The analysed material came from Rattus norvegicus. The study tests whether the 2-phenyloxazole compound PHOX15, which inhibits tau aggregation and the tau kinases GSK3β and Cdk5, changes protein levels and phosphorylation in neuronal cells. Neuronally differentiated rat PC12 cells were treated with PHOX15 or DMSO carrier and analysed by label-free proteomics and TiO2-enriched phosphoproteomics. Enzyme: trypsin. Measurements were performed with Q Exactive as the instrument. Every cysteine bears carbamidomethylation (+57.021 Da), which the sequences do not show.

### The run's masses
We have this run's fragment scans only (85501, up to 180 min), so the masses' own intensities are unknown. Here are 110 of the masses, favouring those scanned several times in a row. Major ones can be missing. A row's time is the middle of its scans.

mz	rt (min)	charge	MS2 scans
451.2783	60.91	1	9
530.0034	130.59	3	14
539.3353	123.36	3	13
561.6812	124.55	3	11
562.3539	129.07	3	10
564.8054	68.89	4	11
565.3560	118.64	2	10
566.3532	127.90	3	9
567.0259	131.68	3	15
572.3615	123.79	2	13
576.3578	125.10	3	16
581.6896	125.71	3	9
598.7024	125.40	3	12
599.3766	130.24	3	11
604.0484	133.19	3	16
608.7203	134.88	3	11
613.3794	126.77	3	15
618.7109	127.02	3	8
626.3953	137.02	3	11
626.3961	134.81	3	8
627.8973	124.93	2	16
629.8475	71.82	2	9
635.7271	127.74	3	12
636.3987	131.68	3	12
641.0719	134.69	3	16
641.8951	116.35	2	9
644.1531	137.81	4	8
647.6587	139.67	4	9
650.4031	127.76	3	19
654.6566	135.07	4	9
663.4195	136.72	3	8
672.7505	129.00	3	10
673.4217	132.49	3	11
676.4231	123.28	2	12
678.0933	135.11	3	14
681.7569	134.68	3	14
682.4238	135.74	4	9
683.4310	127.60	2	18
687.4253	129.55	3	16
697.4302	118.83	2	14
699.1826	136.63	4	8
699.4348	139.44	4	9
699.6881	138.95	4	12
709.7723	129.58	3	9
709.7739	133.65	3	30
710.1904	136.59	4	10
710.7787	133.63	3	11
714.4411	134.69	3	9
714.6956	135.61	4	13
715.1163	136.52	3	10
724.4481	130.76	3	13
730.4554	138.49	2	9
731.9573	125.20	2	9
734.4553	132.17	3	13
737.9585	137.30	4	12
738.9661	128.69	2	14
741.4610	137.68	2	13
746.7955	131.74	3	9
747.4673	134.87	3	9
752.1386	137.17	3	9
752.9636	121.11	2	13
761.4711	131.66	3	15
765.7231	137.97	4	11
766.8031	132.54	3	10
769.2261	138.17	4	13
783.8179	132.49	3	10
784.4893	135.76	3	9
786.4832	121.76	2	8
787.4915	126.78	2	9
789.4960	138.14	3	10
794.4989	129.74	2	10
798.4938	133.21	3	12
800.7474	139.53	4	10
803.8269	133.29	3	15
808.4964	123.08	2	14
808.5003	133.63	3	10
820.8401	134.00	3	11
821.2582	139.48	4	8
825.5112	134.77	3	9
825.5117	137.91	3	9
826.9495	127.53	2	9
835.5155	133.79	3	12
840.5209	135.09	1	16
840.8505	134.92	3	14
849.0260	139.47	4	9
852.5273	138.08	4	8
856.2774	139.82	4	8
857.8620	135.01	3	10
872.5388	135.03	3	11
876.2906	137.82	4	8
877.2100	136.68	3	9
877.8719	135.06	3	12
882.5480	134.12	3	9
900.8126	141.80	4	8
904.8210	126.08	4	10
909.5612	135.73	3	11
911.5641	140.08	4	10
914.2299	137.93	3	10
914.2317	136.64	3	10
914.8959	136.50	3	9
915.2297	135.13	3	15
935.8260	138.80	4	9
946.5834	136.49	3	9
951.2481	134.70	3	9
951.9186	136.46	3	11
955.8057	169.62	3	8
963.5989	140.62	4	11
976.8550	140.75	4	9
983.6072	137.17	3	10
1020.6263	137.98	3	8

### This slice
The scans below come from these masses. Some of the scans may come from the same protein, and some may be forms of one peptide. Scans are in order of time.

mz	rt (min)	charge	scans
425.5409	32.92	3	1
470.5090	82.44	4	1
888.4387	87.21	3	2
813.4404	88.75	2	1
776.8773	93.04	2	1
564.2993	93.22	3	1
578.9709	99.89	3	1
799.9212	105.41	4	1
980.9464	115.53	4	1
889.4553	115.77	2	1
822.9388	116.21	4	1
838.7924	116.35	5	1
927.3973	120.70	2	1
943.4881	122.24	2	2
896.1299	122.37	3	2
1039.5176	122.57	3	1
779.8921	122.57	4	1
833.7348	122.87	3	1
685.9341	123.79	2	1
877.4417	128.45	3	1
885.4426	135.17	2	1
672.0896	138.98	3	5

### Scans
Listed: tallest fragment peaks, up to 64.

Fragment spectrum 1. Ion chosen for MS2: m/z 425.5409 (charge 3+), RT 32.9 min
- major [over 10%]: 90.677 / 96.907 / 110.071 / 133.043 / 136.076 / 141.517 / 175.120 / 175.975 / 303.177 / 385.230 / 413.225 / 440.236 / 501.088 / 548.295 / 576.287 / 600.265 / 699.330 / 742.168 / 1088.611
Suggested sequence: RGQAYVCHQR
Assignment confidence: fairly confident
Other candidates: none
Annotated peaks: imm H = 110.07 | imm C(cam) = 133.04 | imm Y = 136.08 | y1 = 175.12 | y2 = 303.18 | a4 = 385.23 | b4 = 413.23 | y3 = 440.24 | a5 = 548.30 | b5 = 576.29 | y4 = 600.27 | y5 = 699.33

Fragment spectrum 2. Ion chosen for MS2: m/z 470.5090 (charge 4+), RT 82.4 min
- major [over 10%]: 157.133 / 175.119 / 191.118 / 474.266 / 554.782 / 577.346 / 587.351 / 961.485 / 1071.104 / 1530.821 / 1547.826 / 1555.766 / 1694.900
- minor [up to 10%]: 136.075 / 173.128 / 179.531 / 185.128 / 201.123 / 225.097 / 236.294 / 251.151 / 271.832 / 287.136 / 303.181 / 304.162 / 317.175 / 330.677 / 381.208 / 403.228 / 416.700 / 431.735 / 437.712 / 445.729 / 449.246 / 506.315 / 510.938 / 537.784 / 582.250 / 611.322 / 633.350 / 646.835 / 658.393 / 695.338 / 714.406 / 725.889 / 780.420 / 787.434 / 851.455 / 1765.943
Suggested sequence: IAFPLREHQEALAVER
Assignment confidence: confident
Other candidates: none
Annotated peaks: a2 = 157.13 | y1 = 175.12 | b2 = 185.13 | y2-NH3 = 287.14 | y2 = 304.16 | y3 = 403.23 | y8-H2O++ = 449.25 | y4 = 474.27 | y5 = 587.35 | b10++ = 611.32 | internal PLREH = 633.35 | b11++ = 646.84 | y6 = 658.39 | y12++ = 725.89 | y7 = 787.43 | y13-NH3 = 1530.82 | y13 = 1547.83 | y14 = 1694.90 | y15 = 1765.94
Likely co-fragmented peptide: HSIEDIHAFAIR, 3+, precursor 470.25. Ions: b2 = 225.10 | y5 = 577.35 | b5 = 582.25 | b6 = 695.34 | y6 = 714.41

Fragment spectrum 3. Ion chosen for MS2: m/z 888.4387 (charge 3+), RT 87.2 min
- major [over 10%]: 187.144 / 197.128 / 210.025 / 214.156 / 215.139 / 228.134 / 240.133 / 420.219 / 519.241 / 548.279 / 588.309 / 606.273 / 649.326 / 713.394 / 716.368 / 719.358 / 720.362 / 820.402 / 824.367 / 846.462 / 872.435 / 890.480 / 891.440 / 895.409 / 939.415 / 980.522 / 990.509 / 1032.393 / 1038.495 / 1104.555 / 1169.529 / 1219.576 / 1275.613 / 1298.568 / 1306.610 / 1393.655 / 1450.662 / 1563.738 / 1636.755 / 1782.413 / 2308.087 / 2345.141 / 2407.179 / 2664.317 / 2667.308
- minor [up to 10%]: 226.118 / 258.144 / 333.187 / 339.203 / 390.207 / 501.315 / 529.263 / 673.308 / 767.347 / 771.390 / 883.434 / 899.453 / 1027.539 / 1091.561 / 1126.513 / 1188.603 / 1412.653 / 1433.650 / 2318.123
Suggested sequence: KEVGDELGAKPQLEMVTEATSDTSK
Assignment confidence: fairly confident
Other candidates: none
Annotated peaks: b2-H2O = 240.13 | b2 = 258.14 | b3-H2O = 339.20 | y5-H2O = 519.24 | b5 = 529.26 | b7 = 771.39 | b9 = 899.45 | y9 = 939.42 | b10 = 1027.54 | y10 = 1038.50 | y11 = 1169.53 | y12 = 1298.57 | y13-H2O = 1393.66 | y15 = 1636.76

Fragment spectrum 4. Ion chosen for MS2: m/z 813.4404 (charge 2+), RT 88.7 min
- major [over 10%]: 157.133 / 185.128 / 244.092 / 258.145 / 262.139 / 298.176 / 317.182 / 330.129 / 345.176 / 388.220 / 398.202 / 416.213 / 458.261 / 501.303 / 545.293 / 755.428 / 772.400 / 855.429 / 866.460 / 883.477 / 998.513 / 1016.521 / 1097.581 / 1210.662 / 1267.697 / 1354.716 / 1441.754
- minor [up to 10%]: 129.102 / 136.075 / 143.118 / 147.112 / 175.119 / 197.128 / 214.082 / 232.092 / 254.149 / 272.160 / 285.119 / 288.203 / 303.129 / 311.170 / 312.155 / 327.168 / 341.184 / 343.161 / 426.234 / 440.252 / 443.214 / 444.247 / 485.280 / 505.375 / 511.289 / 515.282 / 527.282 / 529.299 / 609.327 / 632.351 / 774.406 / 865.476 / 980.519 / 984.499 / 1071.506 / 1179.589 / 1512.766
Suggested sequence: IASSGIVDQPLSPVDK
Assignment confidence: confident
Other candidates: none
Annotated peaks: y1-H2O = 129.10 | y1 = 147.11 | a2 = 157.13 | b2 = 185.13 | internal PV = 197.13 | internal SSG-H2O = 214.08 | internal SSG = 232.09 | internal DQ = 244.09 | b3-H2O = 254.15 | internal SGI = 258.15 | y2 = 262.14 | b3 = 272.16 | internal PLS = 298.18 | internal ASSG = 303.13 | internal PVD = 312.16 | b4-H2O = 341.18 | internal VDQ = 343.16 | internal SSGI = 345.18 | a5 = 388.22 | b5-H2O = 398.20 | b5 = 416.21 | internal QPLS = 426.23 | y4-H2O = 440.25 | y4 = 458.26 | a6 = 501.30 | b6-H2O = 511.29 | y5-H2O = 527.28 | b6 = 529.30 | y5 = 545.29 | internal PLSPVD = 609.33 | y7 = 755.43 | y8-H2O = 865.48 | y8-NH3 = 866.46 | y8 = 883.48 | y9 = 998.51 | y10 = 1097.58 | y11 = 1210.66 | y12 = 1267.70 | y13 = 1354.72 | y14 = 1441.75 | y15 = 1512.77

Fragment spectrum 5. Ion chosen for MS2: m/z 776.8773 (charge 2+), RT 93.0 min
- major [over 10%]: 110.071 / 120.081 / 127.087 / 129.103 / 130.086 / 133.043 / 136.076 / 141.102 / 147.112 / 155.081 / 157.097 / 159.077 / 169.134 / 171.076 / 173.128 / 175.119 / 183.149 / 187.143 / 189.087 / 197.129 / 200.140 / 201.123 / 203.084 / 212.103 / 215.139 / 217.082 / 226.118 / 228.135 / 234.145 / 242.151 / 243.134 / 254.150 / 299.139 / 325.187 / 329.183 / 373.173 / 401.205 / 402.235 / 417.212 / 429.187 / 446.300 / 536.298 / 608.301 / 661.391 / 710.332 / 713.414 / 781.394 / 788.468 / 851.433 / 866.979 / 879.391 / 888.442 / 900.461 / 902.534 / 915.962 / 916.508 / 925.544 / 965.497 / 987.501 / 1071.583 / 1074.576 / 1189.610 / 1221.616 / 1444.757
Suggested sequence: SEFDGDLQSQLVSK
Assignment confidence: confident
Other candidates: none
Annotated peaks: imm F = 120.08 | y1-H2O = 129.10 | y1-NH3 = 130.09 | y1 = 147.11 | a2 = 189.09 | b2 = 217.08 | y2 = 234.15 | internal LQS = 329.18 | y4 = 446.30 | y6 = 661.39 | y8 = 902.53 | y10 = 1074.58 | y11 = 1189.61

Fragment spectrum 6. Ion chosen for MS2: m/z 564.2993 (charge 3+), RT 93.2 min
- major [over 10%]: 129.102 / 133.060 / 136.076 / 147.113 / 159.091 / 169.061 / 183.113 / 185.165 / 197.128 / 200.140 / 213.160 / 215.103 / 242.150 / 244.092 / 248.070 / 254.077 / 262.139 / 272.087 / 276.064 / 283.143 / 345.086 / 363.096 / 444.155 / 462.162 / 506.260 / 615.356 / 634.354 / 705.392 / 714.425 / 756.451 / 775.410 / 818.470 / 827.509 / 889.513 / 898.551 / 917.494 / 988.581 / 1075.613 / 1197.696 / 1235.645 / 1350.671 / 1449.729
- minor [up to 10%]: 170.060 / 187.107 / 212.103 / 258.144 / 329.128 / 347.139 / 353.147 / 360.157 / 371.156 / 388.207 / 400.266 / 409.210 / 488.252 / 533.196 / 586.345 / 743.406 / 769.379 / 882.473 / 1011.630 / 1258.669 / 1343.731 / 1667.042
Suggested sequence: GALVDCSVALAKPFDK
Assignment confidence: confident
Other candidates: none
Annotated peaks: y1-H2O = 129.10 | y1 = 147.11 | internal LV-CO = 185.17 | internal SV = 187.11 | internal AK = 200.14 | internal LV = 213.16 | internal VD = 215.10 | b3 = 242.15 | internal CS = 248.07 | internal SVA = 258.14 | y2 = 262.14 | internal DC = 276.06 | internal CSV-H2O = 329.13 | internal DCS-H2O = 345.09 | internal CSV = 347.14 | internal PFD = 360.16 | internal DCS = 363.10 | y3 = 409.21 | internal VDCS = 462.16 | y4-H2O = 488.25 | y4 = 506.26 | y5 = 634.35 | y6 = 705.39 | y7 = 818.47 | y8 = 889.51 | y9 = 988.58 | y10 = 1075.61 | y11 = 1235.65 | y12 = 1350.67 | y13 = 1449.73

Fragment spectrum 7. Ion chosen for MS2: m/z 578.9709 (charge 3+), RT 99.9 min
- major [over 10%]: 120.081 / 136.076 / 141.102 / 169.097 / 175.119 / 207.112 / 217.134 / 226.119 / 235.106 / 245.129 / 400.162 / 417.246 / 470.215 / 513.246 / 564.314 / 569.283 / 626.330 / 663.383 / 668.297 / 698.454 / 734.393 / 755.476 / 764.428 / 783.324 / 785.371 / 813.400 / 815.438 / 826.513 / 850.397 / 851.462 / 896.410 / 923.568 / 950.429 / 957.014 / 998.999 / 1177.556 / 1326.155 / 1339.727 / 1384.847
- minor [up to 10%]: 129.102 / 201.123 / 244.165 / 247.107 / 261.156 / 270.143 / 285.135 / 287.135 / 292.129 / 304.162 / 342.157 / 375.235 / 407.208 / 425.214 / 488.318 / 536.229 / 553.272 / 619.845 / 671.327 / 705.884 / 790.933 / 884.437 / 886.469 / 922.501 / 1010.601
Suggested sequence: GFHQVPFASTVFIER
Assignment confidence: confident
Other candidates: none
Annotated peaks: imm F = 120.08 | y1 = 175.12 | y2-NH3 = 287.14 | y2 = 304.16 | b3 = 342.16 | b7++ = 407.21 | y3 = 417.25 | b4 = 470.22 | y4 = 564.31 | b5 = 569.28 | y5 = 663.38 | y6 = 764.43 | b7 = 813.40 | y7 = 851.46 | b8 = 884.44 | y8 = 922.50
Likely co-fragmented peptide: FSPAGPILSIR, 2+, precursor 579.34. Ions: b2 = 235.11 | y3 = 375.24 | y4 = 488.32 | y6 = 698.45 | y7 = 755.48 | y8 = 826.51 | y9 = 923.57 | y10 = 1010.60

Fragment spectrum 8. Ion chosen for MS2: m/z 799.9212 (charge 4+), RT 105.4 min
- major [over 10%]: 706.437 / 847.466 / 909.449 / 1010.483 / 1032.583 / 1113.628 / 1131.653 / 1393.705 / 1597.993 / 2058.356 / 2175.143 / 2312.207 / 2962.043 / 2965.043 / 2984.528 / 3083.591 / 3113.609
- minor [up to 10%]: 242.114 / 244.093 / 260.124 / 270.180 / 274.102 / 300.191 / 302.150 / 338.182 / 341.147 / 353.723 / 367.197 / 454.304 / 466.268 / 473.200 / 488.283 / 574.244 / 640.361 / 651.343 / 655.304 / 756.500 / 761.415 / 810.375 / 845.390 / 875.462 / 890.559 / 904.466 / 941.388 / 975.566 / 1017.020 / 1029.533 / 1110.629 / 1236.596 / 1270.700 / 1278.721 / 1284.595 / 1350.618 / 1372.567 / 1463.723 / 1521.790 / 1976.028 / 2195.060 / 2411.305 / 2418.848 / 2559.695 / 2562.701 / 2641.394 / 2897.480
Suggested sequence: IVSGEAQTVHVTPENLQDFVGKPVFTVER
Assignment confidence: confident
Other candidates: none
Annotated peaks: internal EN = 244.09 | internal SGE = 274.10 | b3 = 300.19 | internal TVH = 338.18 | internal PEN = 341.15 | y6-NH3++ = 367.20 | y8++ = 488.28 | y5 = 651.34 | y13++ = 761.42 | y7 = 847.47 | y24+++ = 904.47 | y8 = 975.57 | y18-H2O++ = 1029.53 | y9 = 1032.58 | y10-H2O = 1113.63 | y10 = 1131.65 | y11 = 1278.72 | y13 = 1521.79 | y19 = 2175.14 | y20 = 2312.21 | y21 = 2411.31 | y26 = 2897.48 | y27 = 2984.53 | y28 = 3083.59

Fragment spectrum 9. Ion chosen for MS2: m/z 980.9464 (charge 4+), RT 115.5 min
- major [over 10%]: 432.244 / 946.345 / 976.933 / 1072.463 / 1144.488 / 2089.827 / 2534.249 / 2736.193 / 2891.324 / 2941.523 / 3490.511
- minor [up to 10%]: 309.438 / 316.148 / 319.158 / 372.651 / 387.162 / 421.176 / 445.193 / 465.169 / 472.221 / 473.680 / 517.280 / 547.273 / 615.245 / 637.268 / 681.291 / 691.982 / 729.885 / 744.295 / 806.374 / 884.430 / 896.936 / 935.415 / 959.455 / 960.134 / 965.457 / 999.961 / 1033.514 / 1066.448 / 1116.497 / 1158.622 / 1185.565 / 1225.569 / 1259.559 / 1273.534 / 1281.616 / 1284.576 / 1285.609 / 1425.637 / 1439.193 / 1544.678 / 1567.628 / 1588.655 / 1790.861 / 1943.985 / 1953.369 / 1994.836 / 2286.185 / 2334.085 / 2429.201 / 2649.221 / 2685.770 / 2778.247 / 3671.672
Suggested sequence: RDDNNESDVVESLDEIYHTGTFAQIHEMQDLGDK
Assignment confidence: confident
Other candidates: none
Annotated peaks: internal VES = 316.15 | y3 = 319.16 | b6++ = 372.65 | b3 = 387.16 | y4 = 432.24 | internal ESLD = 445.19 | b8-NH3++ = 465.17 | b8++ = 473.68 | y5 = 547.27 | b5 = 615.25 | b11++ = 637.27 | b6 = 744.30 | y7 = 806.37 | y8 = 935.42 | b8 = 946.35 | y25+++ = 959.46 | y9 = 1072.46 | b19++ = 1116.50 | b10 = 1144.49 | y10 = 1185.57 | b11 = 1273.53 | b14 = 1588.66 | y16 = 1790.86 | b24 = 2736.19

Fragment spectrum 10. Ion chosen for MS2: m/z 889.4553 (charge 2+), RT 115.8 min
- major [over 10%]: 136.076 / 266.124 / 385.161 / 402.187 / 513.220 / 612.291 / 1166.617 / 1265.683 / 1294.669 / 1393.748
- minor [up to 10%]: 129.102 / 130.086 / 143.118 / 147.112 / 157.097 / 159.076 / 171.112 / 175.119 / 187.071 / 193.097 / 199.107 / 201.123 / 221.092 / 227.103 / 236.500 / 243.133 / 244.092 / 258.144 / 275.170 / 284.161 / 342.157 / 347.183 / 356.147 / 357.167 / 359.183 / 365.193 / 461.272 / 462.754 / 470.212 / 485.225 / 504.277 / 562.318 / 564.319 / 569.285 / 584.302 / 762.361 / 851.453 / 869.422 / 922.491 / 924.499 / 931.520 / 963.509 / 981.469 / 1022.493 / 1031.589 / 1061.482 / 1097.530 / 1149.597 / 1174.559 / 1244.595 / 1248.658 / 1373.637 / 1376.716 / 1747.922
Compared with scan 7, the neutral mass is about 43.01 Da heavier. The peaks in common include that scan's y1, y4, y7 and y8. Moved by the same mass: that scan's b3 to 385.16, b4 to 513.22, b5 to 612.29.
Suggested sequence: (+43.01)-GFHQVPFASTVFIER
Assignment confidence: fairly confident
Other candidates: none
Annotated peaks: internal AS = 159.08 | y1 = 175.12 | internal TV = 201.12 | internal IE = 243.13 | internal HQ = 266.12 | a3 = 357.17 | internal HQV = 365.19 | b3 = 385.16 | internal TVFI = 461.27 | a4 = 485.23 | b4 = 513.22 | y4 = 564.32 | b5 = 612.29 | y7 = 851.45 | y8 = 922.49 | b10-H2O = 1097.53 | y10-NH3 = 1149.60 | y10 = 1166.62 | y11-NH3 = 1248.66 | y11 = 1265.68 | y12-NH3 = 1376.72 | y12 = 1393.75

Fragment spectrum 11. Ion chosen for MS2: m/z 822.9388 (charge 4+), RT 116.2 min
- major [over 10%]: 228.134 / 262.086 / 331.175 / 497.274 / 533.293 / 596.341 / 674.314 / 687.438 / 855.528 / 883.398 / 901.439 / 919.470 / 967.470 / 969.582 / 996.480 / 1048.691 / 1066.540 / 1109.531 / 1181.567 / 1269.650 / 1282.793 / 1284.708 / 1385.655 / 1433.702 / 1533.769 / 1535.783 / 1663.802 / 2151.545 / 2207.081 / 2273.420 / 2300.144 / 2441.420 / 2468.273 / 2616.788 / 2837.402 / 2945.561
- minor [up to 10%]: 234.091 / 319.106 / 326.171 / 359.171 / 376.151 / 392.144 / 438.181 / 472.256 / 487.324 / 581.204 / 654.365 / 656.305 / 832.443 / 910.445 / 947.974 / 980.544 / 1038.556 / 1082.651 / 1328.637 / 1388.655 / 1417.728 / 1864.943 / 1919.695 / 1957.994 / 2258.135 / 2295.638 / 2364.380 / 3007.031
Suggested sequence: LFQHKNPEDPVEVPGGFLSDLNPASLQVIK
Assignment confidence: fairly confident
Other candidates: none
Annotated peaks: internal PVE = 326.17 | internal PGGF = 359.17 | internal PGGFL = 472.26 | y4 = 487.32 | internal PASLQ = 497.27 | internal PASLQV = 596.34 | b5 = 654.37 | y6 = 687.44 | y8 = 855.53 | y9 = 969.58 | y10 = 1082.65 | b9 = 1109.53 | y12 = 1284.71 | b13 = 1533.77 | b20 = 2207.08
Likely co-fragmented peptide: TCGFDFSGALEDISK, 2+, precursor 823.87. Ions: b2 = 262.09 | b3 = 319.11 | b5 = 581.20 | y8 = 832.44 | y9 = 919.47 | y10 = 1066.54 | y11 = 1181.57 | y12 = 1328.64 | y13 = 1385.66

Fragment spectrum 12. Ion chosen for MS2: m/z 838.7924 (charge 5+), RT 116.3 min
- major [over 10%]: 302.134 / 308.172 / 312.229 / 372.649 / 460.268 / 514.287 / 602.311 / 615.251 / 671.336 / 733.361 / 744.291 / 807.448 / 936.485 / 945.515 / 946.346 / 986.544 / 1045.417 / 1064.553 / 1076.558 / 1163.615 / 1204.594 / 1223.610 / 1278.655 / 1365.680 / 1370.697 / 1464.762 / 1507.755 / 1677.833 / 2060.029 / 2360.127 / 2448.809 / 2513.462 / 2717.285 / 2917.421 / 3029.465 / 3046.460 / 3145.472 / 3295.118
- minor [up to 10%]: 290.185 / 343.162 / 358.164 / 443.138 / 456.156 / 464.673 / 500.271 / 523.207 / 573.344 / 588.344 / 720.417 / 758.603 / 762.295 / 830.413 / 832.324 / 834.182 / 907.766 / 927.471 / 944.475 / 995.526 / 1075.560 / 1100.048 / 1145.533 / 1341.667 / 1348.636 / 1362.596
Against scan 9, this peptide measures about 269.17 Da heavier. Shared peaks include that scan's b5, b6, b6++ and b8. Moved by the same mass: scan 9's y7 to 1075.56 (y9 here), y8 to 1204.59 (y10 here), y16 to 2060.03 (y18 here).
Suggested sequence: RDDNNESDVVESLDEIYHTGTFAQIHEMQDLGDKLR
Assignment confidence: fairly confident
Other candidates: none
Annotated peaks: internal SDV = 302.13 | internal LDE = 358.16 | b6++ = 372.65 | b8-H2O++ = 464.67 | b9++ = 523.21 | y5 = 588.34 | b5 = 615.25 | y11++ = 671.34 | b6 = 744.29 | y8-NH3 = 927.47 | b8 = 946.35 | b9 = 1045.42 | y9 = 1075.56 | y10 = 1204.59 | y11 = 1341.67 | y18 = 2060.03 | y20 = 2360.13 | y23 = 2717.29 | y25 = 2917.42 | y26-NH3 = 3029.47 | y26 = 3046.46 | y27 = 3145.47
Likely co-fragmented peptide: VIVSDVQESFIWVR, 2+, precursor 838.95. Ions: b3 = 312.23 | y3 = 460.27 | b5 = 514.29 | y5 = 720.42 | y6 = 807.45 | y8 = 1064.55 | y9 = 1163.62 | y10 = 1278.66 | y11 = 1365.68

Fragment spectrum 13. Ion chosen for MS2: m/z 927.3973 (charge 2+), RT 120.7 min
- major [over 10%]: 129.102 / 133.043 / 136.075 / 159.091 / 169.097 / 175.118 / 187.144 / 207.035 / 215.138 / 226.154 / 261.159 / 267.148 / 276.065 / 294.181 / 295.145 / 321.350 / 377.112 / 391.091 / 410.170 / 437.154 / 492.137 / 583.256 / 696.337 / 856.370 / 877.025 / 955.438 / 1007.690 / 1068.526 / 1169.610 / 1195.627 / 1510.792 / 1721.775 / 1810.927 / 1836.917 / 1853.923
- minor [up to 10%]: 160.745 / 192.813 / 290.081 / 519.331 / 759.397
Suggested sequence: FFDCDTLVCLCEFK
Assignment confidence: confident
Other candidates: none
Annotated peaks: y1-H2O = 129.10 | imm C(cam) = 133.04 | a2 = 267.15 | y2 = 294.18 | b2 = 295.15 | internal CDT = 377.11 | internal DCD = 391.09 | b3 = 410.17 | internal DCDT = 492.14 | y4 = 583.26 | y5 = 696.34 | y6 = 856.37 | y7 = 955.44 | y8 = 1068.53

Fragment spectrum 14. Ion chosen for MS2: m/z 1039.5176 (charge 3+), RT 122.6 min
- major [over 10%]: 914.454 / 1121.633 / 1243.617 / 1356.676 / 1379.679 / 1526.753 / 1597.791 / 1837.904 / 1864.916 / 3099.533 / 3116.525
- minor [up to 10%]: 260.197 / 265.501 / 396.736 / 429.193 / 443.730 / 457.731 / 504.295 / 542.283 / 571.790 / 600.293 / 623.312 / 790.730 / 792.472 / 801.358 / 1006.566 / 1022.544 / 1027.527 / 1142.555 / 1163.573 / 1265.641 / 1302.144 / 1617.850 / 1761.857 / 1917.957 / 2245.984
Suggested sequence: NTDRQWLIDTLYAFNSGDVDRFQTLK
Assignment confidence: confident
Other candidates: none
Annotated peaks: y2 = 260.20 | y6++ = 396.74 | b7++ = 457.73 | b9++ = 571.79 | y6 = 792.47 | b6 = 801.36 | b7 = 914.45 | y8 = 1006.57 | b8 = 1027.53 | b9 = 1142.56 | b10 = 1243.62 | y11 = 1265.64 | b11 = 1356.68 | y12 = 1379.68 | y13 = 1526.75 | y14 = 1597.79 | p = 3116.53

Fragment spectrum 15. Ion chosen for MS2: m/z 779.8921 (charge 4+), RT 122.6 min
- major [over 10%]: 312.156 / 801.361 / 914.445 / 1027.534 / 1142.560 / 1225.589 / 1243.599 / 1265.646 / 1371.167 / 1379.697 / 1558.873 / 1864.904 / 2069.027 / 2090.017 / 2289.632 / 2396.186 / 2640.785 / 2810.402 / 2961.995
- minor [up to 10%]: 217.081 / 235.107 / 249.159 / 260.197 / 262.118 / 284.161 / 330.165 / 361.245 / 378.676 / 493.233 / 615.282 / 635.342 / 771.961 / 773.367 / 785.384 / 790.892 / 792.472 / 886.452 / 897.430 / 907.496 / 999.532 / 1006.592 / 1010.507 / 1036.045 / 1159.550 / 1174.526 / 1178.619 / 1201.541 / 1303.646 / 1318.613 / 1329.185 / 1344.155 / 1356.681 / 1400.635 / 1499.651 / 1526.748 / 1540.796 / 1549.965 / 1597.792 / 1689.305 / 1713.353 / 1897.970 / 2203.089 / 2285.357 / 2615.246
The same neutral mass as scan 14, in a different charge state and at about the same time. Shared peaks include scan 14's b10, b11, y2, y6, y11, y12, y13 and y14.
Suggested sequence: NTDRQWLIDTLYAFNSGDVDRFQTLK
Assignment confidence: confident
Other candidates: none
Annotated peaks: b4-H2O++ = 235.11 | y2 = 260.20 | internal IDT-H2O = 312.16 | internal IDT = 330.17 | y3 = 361.25 | b5 = 615.28 | a6 = 773.37 | y14-NH3++ = 790.89 | y6 = 792.47 | b6 = 801.36 | a7 = 886.45 | b7-NH3 = 897.43 | y7 = 907.50 | b7 = 914.45 | a8 = 999.53 | b8-NH3 = 1010.51 | b8 = 1027.53 | b9 = 1142.56 | y10 = 1178.62 | b10-H2O = 1225.59 | b10 = 1243.60 | y11 = 1265.65 | b11 = 1356.68 | y12 = 1379.70 | y13 = 1526.75 | y14 = 1597.79 | y18 = 2090.02 | y19 = 2203.09

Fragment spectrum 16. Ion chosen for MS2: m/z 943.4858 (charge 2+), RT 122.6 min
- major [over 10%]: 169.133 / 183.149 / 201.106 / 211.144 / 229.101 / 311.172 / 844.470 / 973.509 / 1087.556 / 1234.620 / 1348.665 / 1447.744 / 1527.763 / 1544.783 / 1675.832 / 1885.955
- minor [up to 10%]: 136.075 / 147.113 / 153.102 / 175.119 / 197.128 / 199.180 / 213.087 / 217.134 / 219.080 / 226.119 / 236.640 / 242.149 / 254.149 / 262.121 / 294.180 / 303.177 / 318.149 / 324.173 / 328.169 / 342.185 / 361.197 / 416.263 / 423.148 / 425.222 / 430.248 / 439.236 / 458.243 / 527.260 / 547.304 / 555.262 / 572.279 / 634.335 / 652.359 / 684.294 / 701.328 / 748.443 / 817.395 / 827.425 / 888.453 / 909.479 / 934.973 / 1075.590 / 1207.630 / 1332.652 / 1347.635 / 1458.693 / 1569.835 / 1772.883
Suggested sequence: IPMPVNFNEPLSMLQR
Assignment confidence: confident
Other candidates: none
Annotated peaks: internal PV-CO = 169.13 | y1 = 175.12 | a2 = 183.15 | internal PV = 197.13 | internal PM-CO = 201.11 | b2 = 211.14 | internal SM = 219.08 | internal PM = 229.10 | internal LQ = 242.15 | internal NF = 262.12 | y2 = 303.18 | internal PVN = 311.17 | b3-H2O = 324.17 | internal MPV = 328.17 | b3 = 342.19 | y3 = 416.26 | internal PMPV = 425.22 | b4 = 439.24 | internal PVNF = 458.24 | y4 = 547.30 | internal PVNFN = 572.28 | y5 = 634.34 | internal PVNFNE = 701.33 | y7 = 844.47 | p-NH3++ = 934.97 | y8 = 973.51 | y9 = 1087.56 | y10 = 1234.62 | y11 = 1348.67 | y12 = 1447.74 | y13-NH3 = 1527.76 | y13 = 1544.78 | y14 = 1675.83 | y15 = 1772.88 | p = 1885.96

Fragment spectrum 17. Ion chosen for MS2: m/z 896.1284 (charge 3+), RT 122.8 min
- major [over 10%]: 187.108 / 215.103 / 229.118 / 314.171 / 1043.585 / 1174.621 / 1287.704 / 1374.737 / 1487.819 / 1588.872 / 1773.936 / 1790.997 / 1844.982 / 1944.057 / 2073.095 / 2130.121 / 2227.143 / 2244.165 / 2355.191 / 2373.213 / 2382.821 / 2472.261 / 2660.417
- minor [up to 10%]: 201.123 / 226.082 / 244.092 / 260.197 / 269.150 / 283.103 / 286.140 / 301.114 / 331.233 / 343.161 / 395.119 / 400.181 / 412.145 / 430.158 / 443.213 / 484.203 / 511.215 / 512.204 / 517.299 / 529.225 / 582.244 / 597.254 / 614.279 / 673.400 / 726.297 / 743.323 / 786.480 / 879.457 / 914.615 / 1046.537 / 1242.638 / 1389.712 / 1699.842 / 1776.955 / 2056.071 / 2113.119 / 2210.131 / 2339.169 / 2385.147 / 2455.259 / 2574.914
Suggested sequence: DVVENGEVAGQTLSLMEQLRGEALK
Assignment confidence: confident
Other candidates: none
Annotated peaks: a2 = 187.11 | internal LS = 201.12 | b2 = 215.10 | internal EN-H2O = 226.08 | internal VE = 229.12 | internal EN = 244.09 | y2 = 260.20 | internal ENG-H2O = 283.10 | internal GEV = 286.14 | internal ENG = 301.11 | b3 = 314.17 | y3 = 331.23 | internal VEN = 343.16 | internal VENG = 400.18 | internal ENGE = 430.16 | b4 = 443.21 | y5 = 517.30 | b6-NH3 = 597.25 | b6 = 614.28 | y6 = 673.40 | b7-NH3 = 726.30 | b7 = 743.32 | y7 = 786.48 | y9 = 1043.59 | y10 = 1174.62 | y11 = 1287.70 | y12 = 1374.74 | y13 = 1487.82 | y14 = 1588.87 | y16 = 1773.94 | y17 = 1844.98 | y18 = 1944.06 | y19-NH3 = 2056.07 | y19 = 2073.10 | y20-NH3 = 2113.12 | y20 = 2130.12 | y21 = 2244.17 | y22-H2O = 2355.19 | y22 = 2373.21 | y23-NH3 = 2455.26 | y23 = 2472.26

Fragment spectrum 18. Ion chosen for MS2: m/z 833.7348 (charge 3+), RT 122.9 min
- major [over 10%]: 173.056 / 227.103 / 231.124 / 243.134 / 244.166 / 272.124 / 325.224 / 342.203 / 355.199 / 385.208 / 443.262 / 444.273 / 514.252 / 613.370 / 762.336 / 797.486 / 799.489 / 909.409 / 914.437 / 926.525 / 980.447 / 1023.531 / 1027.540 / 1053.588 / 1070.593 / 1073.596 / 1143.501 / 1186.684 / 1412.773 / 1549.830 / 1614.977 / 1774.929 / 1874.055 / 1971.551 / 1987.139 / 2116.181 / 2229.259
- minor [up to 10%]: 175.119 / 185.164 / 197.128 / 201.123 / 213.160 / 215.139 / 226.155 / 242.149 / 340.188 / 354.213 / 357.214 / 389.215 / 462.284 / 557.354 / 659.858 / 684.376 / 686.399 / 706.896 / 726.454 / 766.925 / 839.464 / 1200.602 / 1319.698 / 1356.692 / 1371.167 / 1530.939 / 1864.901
Relative to scan 14, the neutral mass is about 617.35 Da lighter. Shared peaks include that scan's b7, b8 and b11. Moved by the same mass: scan 14's y6 to 175.12 (y1 here), y8 to 389.22 (y3 here), y12 to 762.34 (y7 here), y13 to 909.41 (y8 here), y14 to 980.45 (y9 here).
Suggested sequence: NTDRQWLIDTLYAFNSGDVDR
Assignment confidence: fairly confident
Other candidates: none
Annotated peaks: y1 = 175.12 | y3 = 389.22 | y7 = 762.34 | y8 = 909.41 | b7 = 914.44 | y9 = 980.45 | b8 = 1027.54 | y10 = 1143.50 | b11 = 1356.69

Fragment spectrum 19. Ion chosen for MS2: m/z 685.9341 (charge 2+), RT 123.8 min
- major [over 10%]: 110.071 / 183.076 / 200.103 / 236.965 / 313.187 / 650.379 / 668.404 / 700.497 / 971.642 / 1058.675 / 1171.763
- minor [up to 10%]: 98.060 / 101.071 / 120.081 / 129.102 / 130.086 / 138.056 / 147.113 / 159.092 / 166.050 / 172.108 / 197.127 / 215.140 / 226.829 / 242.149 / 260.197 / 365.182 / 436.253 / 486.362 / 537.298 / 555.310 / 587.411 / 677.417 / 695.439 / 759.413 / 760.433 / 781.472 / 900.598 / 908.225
Suggested sequence: AQLSATVLTLLIK
Assignment confidence: confident
Other candidates: none
Annotated peaks: imm Q = 101.07 | y1-H2O = 129.10 | y1-NH3 = 130.09 | y1 = 147.11 | a2 = 172.11 | b2-NH3 = 183.08 | internal LT-H2O = 197.13 | b2 = 200.10 | internal LT = 215.14 | internal QL = 242.15 | y2 = 260.20 | b3 = 313.19 | y4 = 486.36 | y5 = 587.41 | p-NH3++ = 677.42 | y6 = 700.50 | y8 = 900.60 | y9 = 971.64 | y10 = 1058.68 | y11 = 1171.76

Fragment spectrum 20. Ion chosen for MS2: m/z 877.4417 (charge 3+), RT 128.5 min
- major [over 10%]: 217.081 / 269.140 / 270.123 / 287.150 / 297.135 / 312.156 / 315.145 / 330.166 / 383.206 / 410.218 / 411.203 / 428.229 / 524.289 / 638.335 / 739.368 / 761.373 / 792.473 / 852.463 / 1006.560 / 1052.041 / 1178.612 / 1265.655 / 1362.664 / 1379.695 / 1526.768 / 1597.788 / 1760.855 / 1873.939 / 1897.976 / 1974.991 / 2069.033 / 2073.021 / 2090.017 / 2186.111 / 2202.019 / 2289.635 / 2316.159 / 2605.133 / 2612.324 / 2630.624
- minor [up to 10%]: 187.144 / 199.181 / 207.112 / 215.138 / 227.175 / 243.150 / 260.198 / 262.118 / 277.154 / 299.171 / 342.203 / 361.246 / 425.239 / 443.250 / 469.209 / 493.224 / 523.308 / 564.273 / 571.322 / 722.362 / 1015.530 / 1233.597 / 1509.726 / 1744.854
Compared with scan 14, the neutral mass is about 486.23 Da lighter. The peaks in common include that scan's y2, y6, y8, y11, y12, y13 and y14. Shifted by that mass: scan 14's b7 to 428.23 (b3 here).
Suggested sequence: QWLIDTLYAFNSGDVDRFQTLK
Assignment confidence: fairly confident
Other candidates: none
Annotated peaks: internal TL-CO = 187.14 | internal LI-CO = 199.18 | internal TL = 215.14 | internal DT = 217.08 | internal LI = 227.18 | y2 = 260.20 | internal FN = 262.12 | internal LY = 277.15 | a2 = 287.15 | b2-H2O = 297.14 | internal IDT-H2O = 312.16 | b2 = 315.15 | internal IDT = 330.17 | internal LID = 342.20 | y3 = 361.25 | b3-H2O = 410.22 | b3-NH3 = 411.20 | b3 = 428.23 | internal LIDT = 443.25 | b4-H2O = 523.31 | b4-NH3 = 524.29 | b5-H2O = 638.34 | b6-H2O = 739.37 | y6 = 792.47 | b7-H2O = 852.46 | y8 = 1006.56 | b8-H2O = 1015.53 | y10 = 1178.61 | b21-H2O++ = 1233.60 | y11 = 1265.66 | y12-NH3 = 1362.66 | y12 = 1379.70 | b13 = 1509.73 | y13 = 1526.77 | y14 = 1597.79 | y15 = 1760.86 | y16 = 1873.94 | y17 = 1974.99 | y18-NH3 = 2073.02 | y18 = 2090.02 | y19-NH3 = 2186.11 | y20 = 2316.16

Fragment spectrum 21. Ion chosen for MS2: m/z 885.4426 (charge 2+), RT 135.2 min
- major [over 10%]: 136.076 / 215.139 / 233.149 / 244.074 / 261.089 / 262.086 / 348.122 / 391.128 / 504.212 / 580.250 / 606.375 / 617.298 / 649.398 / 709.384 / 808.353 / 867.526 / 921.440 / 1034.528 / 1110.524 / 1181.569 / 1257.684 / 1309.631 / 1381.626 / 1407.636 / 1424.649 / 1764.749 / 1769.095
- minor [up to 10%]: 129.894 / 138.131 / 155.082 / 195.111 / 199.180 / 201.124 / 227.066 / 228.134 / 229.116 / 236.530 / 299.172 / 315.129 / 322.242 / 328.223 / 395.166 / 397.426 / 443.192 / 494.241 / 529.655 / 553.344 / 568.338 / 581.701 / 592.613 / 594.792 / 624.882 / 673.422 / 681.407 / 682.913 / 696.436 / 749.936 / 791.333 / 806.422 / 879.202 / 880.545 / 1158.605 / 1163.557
Suggested sequence: (+43.01)-SMELLVEHQAQDILT
Assignment confidence: fairly confident
Other candidates: none
Annotated peaks: y2-H2O = 215.14 | y2 = 233.15 | b2-H2O = 244.07 | internal ME = 261.09 | b2 = 262.09 | internal AQD = 315.13 | y3-H2O = 328.22 | b3 = 391.13 | internal EHQ = 395.17 | internal QAQD = 443.19 | b4 = 504.21 | b5 = 617.30 | b9 = 1110.52 | b10-H2O = 1163.56 | b10 = 1181.57 | b11 = 1309.63 | b12-NH3 = 1407.64 | b12 = 1424.65

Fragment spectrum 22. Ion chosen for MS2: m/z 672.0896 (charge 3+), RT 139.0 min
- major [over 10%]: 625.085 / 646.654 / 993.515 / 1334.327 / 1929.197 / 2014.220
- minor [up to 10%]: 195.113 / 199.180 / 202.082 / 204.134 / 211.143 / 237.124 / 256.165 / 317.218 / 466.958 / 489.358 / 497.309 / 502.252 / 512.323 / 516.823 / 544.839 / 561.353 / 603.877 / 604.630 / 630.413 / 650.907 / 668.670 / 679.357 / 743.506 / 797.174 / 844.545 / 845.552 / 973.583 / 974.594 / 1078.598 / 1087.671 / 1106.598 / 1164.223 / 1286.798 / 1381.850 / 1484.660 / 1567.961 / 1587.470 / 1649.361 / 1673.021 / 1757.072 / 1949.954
Suggested sequence: unassigned

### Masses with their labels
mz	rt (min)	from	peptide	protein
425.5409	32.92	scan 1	RGQAYVCHQR	Qars1
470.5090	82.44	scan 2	IAFPLREHQEALAVER	Lonp1
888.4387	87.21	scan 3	KEVGDELGAKPQLEMVTEATSDTSK	Lonp1
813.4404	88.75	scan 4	IASSGIVDQPLSPVDK	Tmtc3
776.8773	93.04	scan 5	SEFDGDLQSQLVSK	Mycbp2
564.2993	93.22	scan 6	GALVDCSVALAKPFDK	Qars1
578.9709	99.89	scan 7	GFHQVPFASTVFIER	Qars1
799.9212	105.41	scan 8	IVSGEAQTVHVTPENLQDFVGKPVFTVER	Lonp1
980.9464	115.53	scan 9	RDDNNESDVVESLDEIYHTGTFAQIHEMQDLGDK	Lonp1
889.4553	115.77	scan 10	(+43.01)-GFHQVPFASTVFIER	Qars1
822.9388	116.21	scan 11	LFQHKNPEDPVEVPGGFLSDLNPASLQVIK	Qars1
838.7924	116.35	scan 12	RDDNNESDVVESLDEIYHTGTFAQIHEMQDLGDKLR	Lonp1
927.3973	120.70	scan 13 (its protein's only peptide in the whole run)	FFDCDTLVCLCEFK	Pak1ip1 (rests on one peptide)
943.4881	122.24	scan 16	IPMPVNFNEPLSMLQR	Osbp
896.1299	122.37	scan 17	DVVENGEVAGQTLSLMEQLRGEALK	Qars1
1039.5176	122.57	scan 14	NTDRQWLIDTLYAFNSGDVDRFQTLK	Psmd13
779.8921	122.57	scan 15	NTDRQWLIDTLYAFNSGDVDRFQTLK	Psmd13
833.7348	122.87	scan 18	NTDRQWLIDTLYAFNSGDVDR	Psmd13
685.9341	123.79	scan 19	AQLSATVLTLLIK	Lonp1
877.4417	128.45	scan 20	QWLIDTLYAFNSGDVDRFQTLK	Psmd13
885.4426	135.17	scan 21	(+43.01)-SMELLVEHQAQDILT	Psmd13
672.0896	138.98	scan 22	no label	-

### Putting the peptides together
- Scans 1, 6, 7, 10, 11 and 17: 5 peptides of Glutamine--tRNA ligase (Qars1, Q66H61). These scans cover residues 206-230, 352-361, 602-616 and 695-740 of its 775 residues.
- Scans 2, 3, 8, 9, 12 and 19: 6 peptides of Lon protease homolog, mitochondrial (Lonp1, Q924S5). These scans cover residues 158-193, 234-258, 679-691, 717-745 and 935-950 of its 950 residues.
- Scans 14, 15, 18, 20 and 21: 4 peptides of 26S proteasome non-ATPase regulatory subunit 13 (Psmd13, B0BN93). These scans cover residues 227-252 and 362-376 of its 376 residues.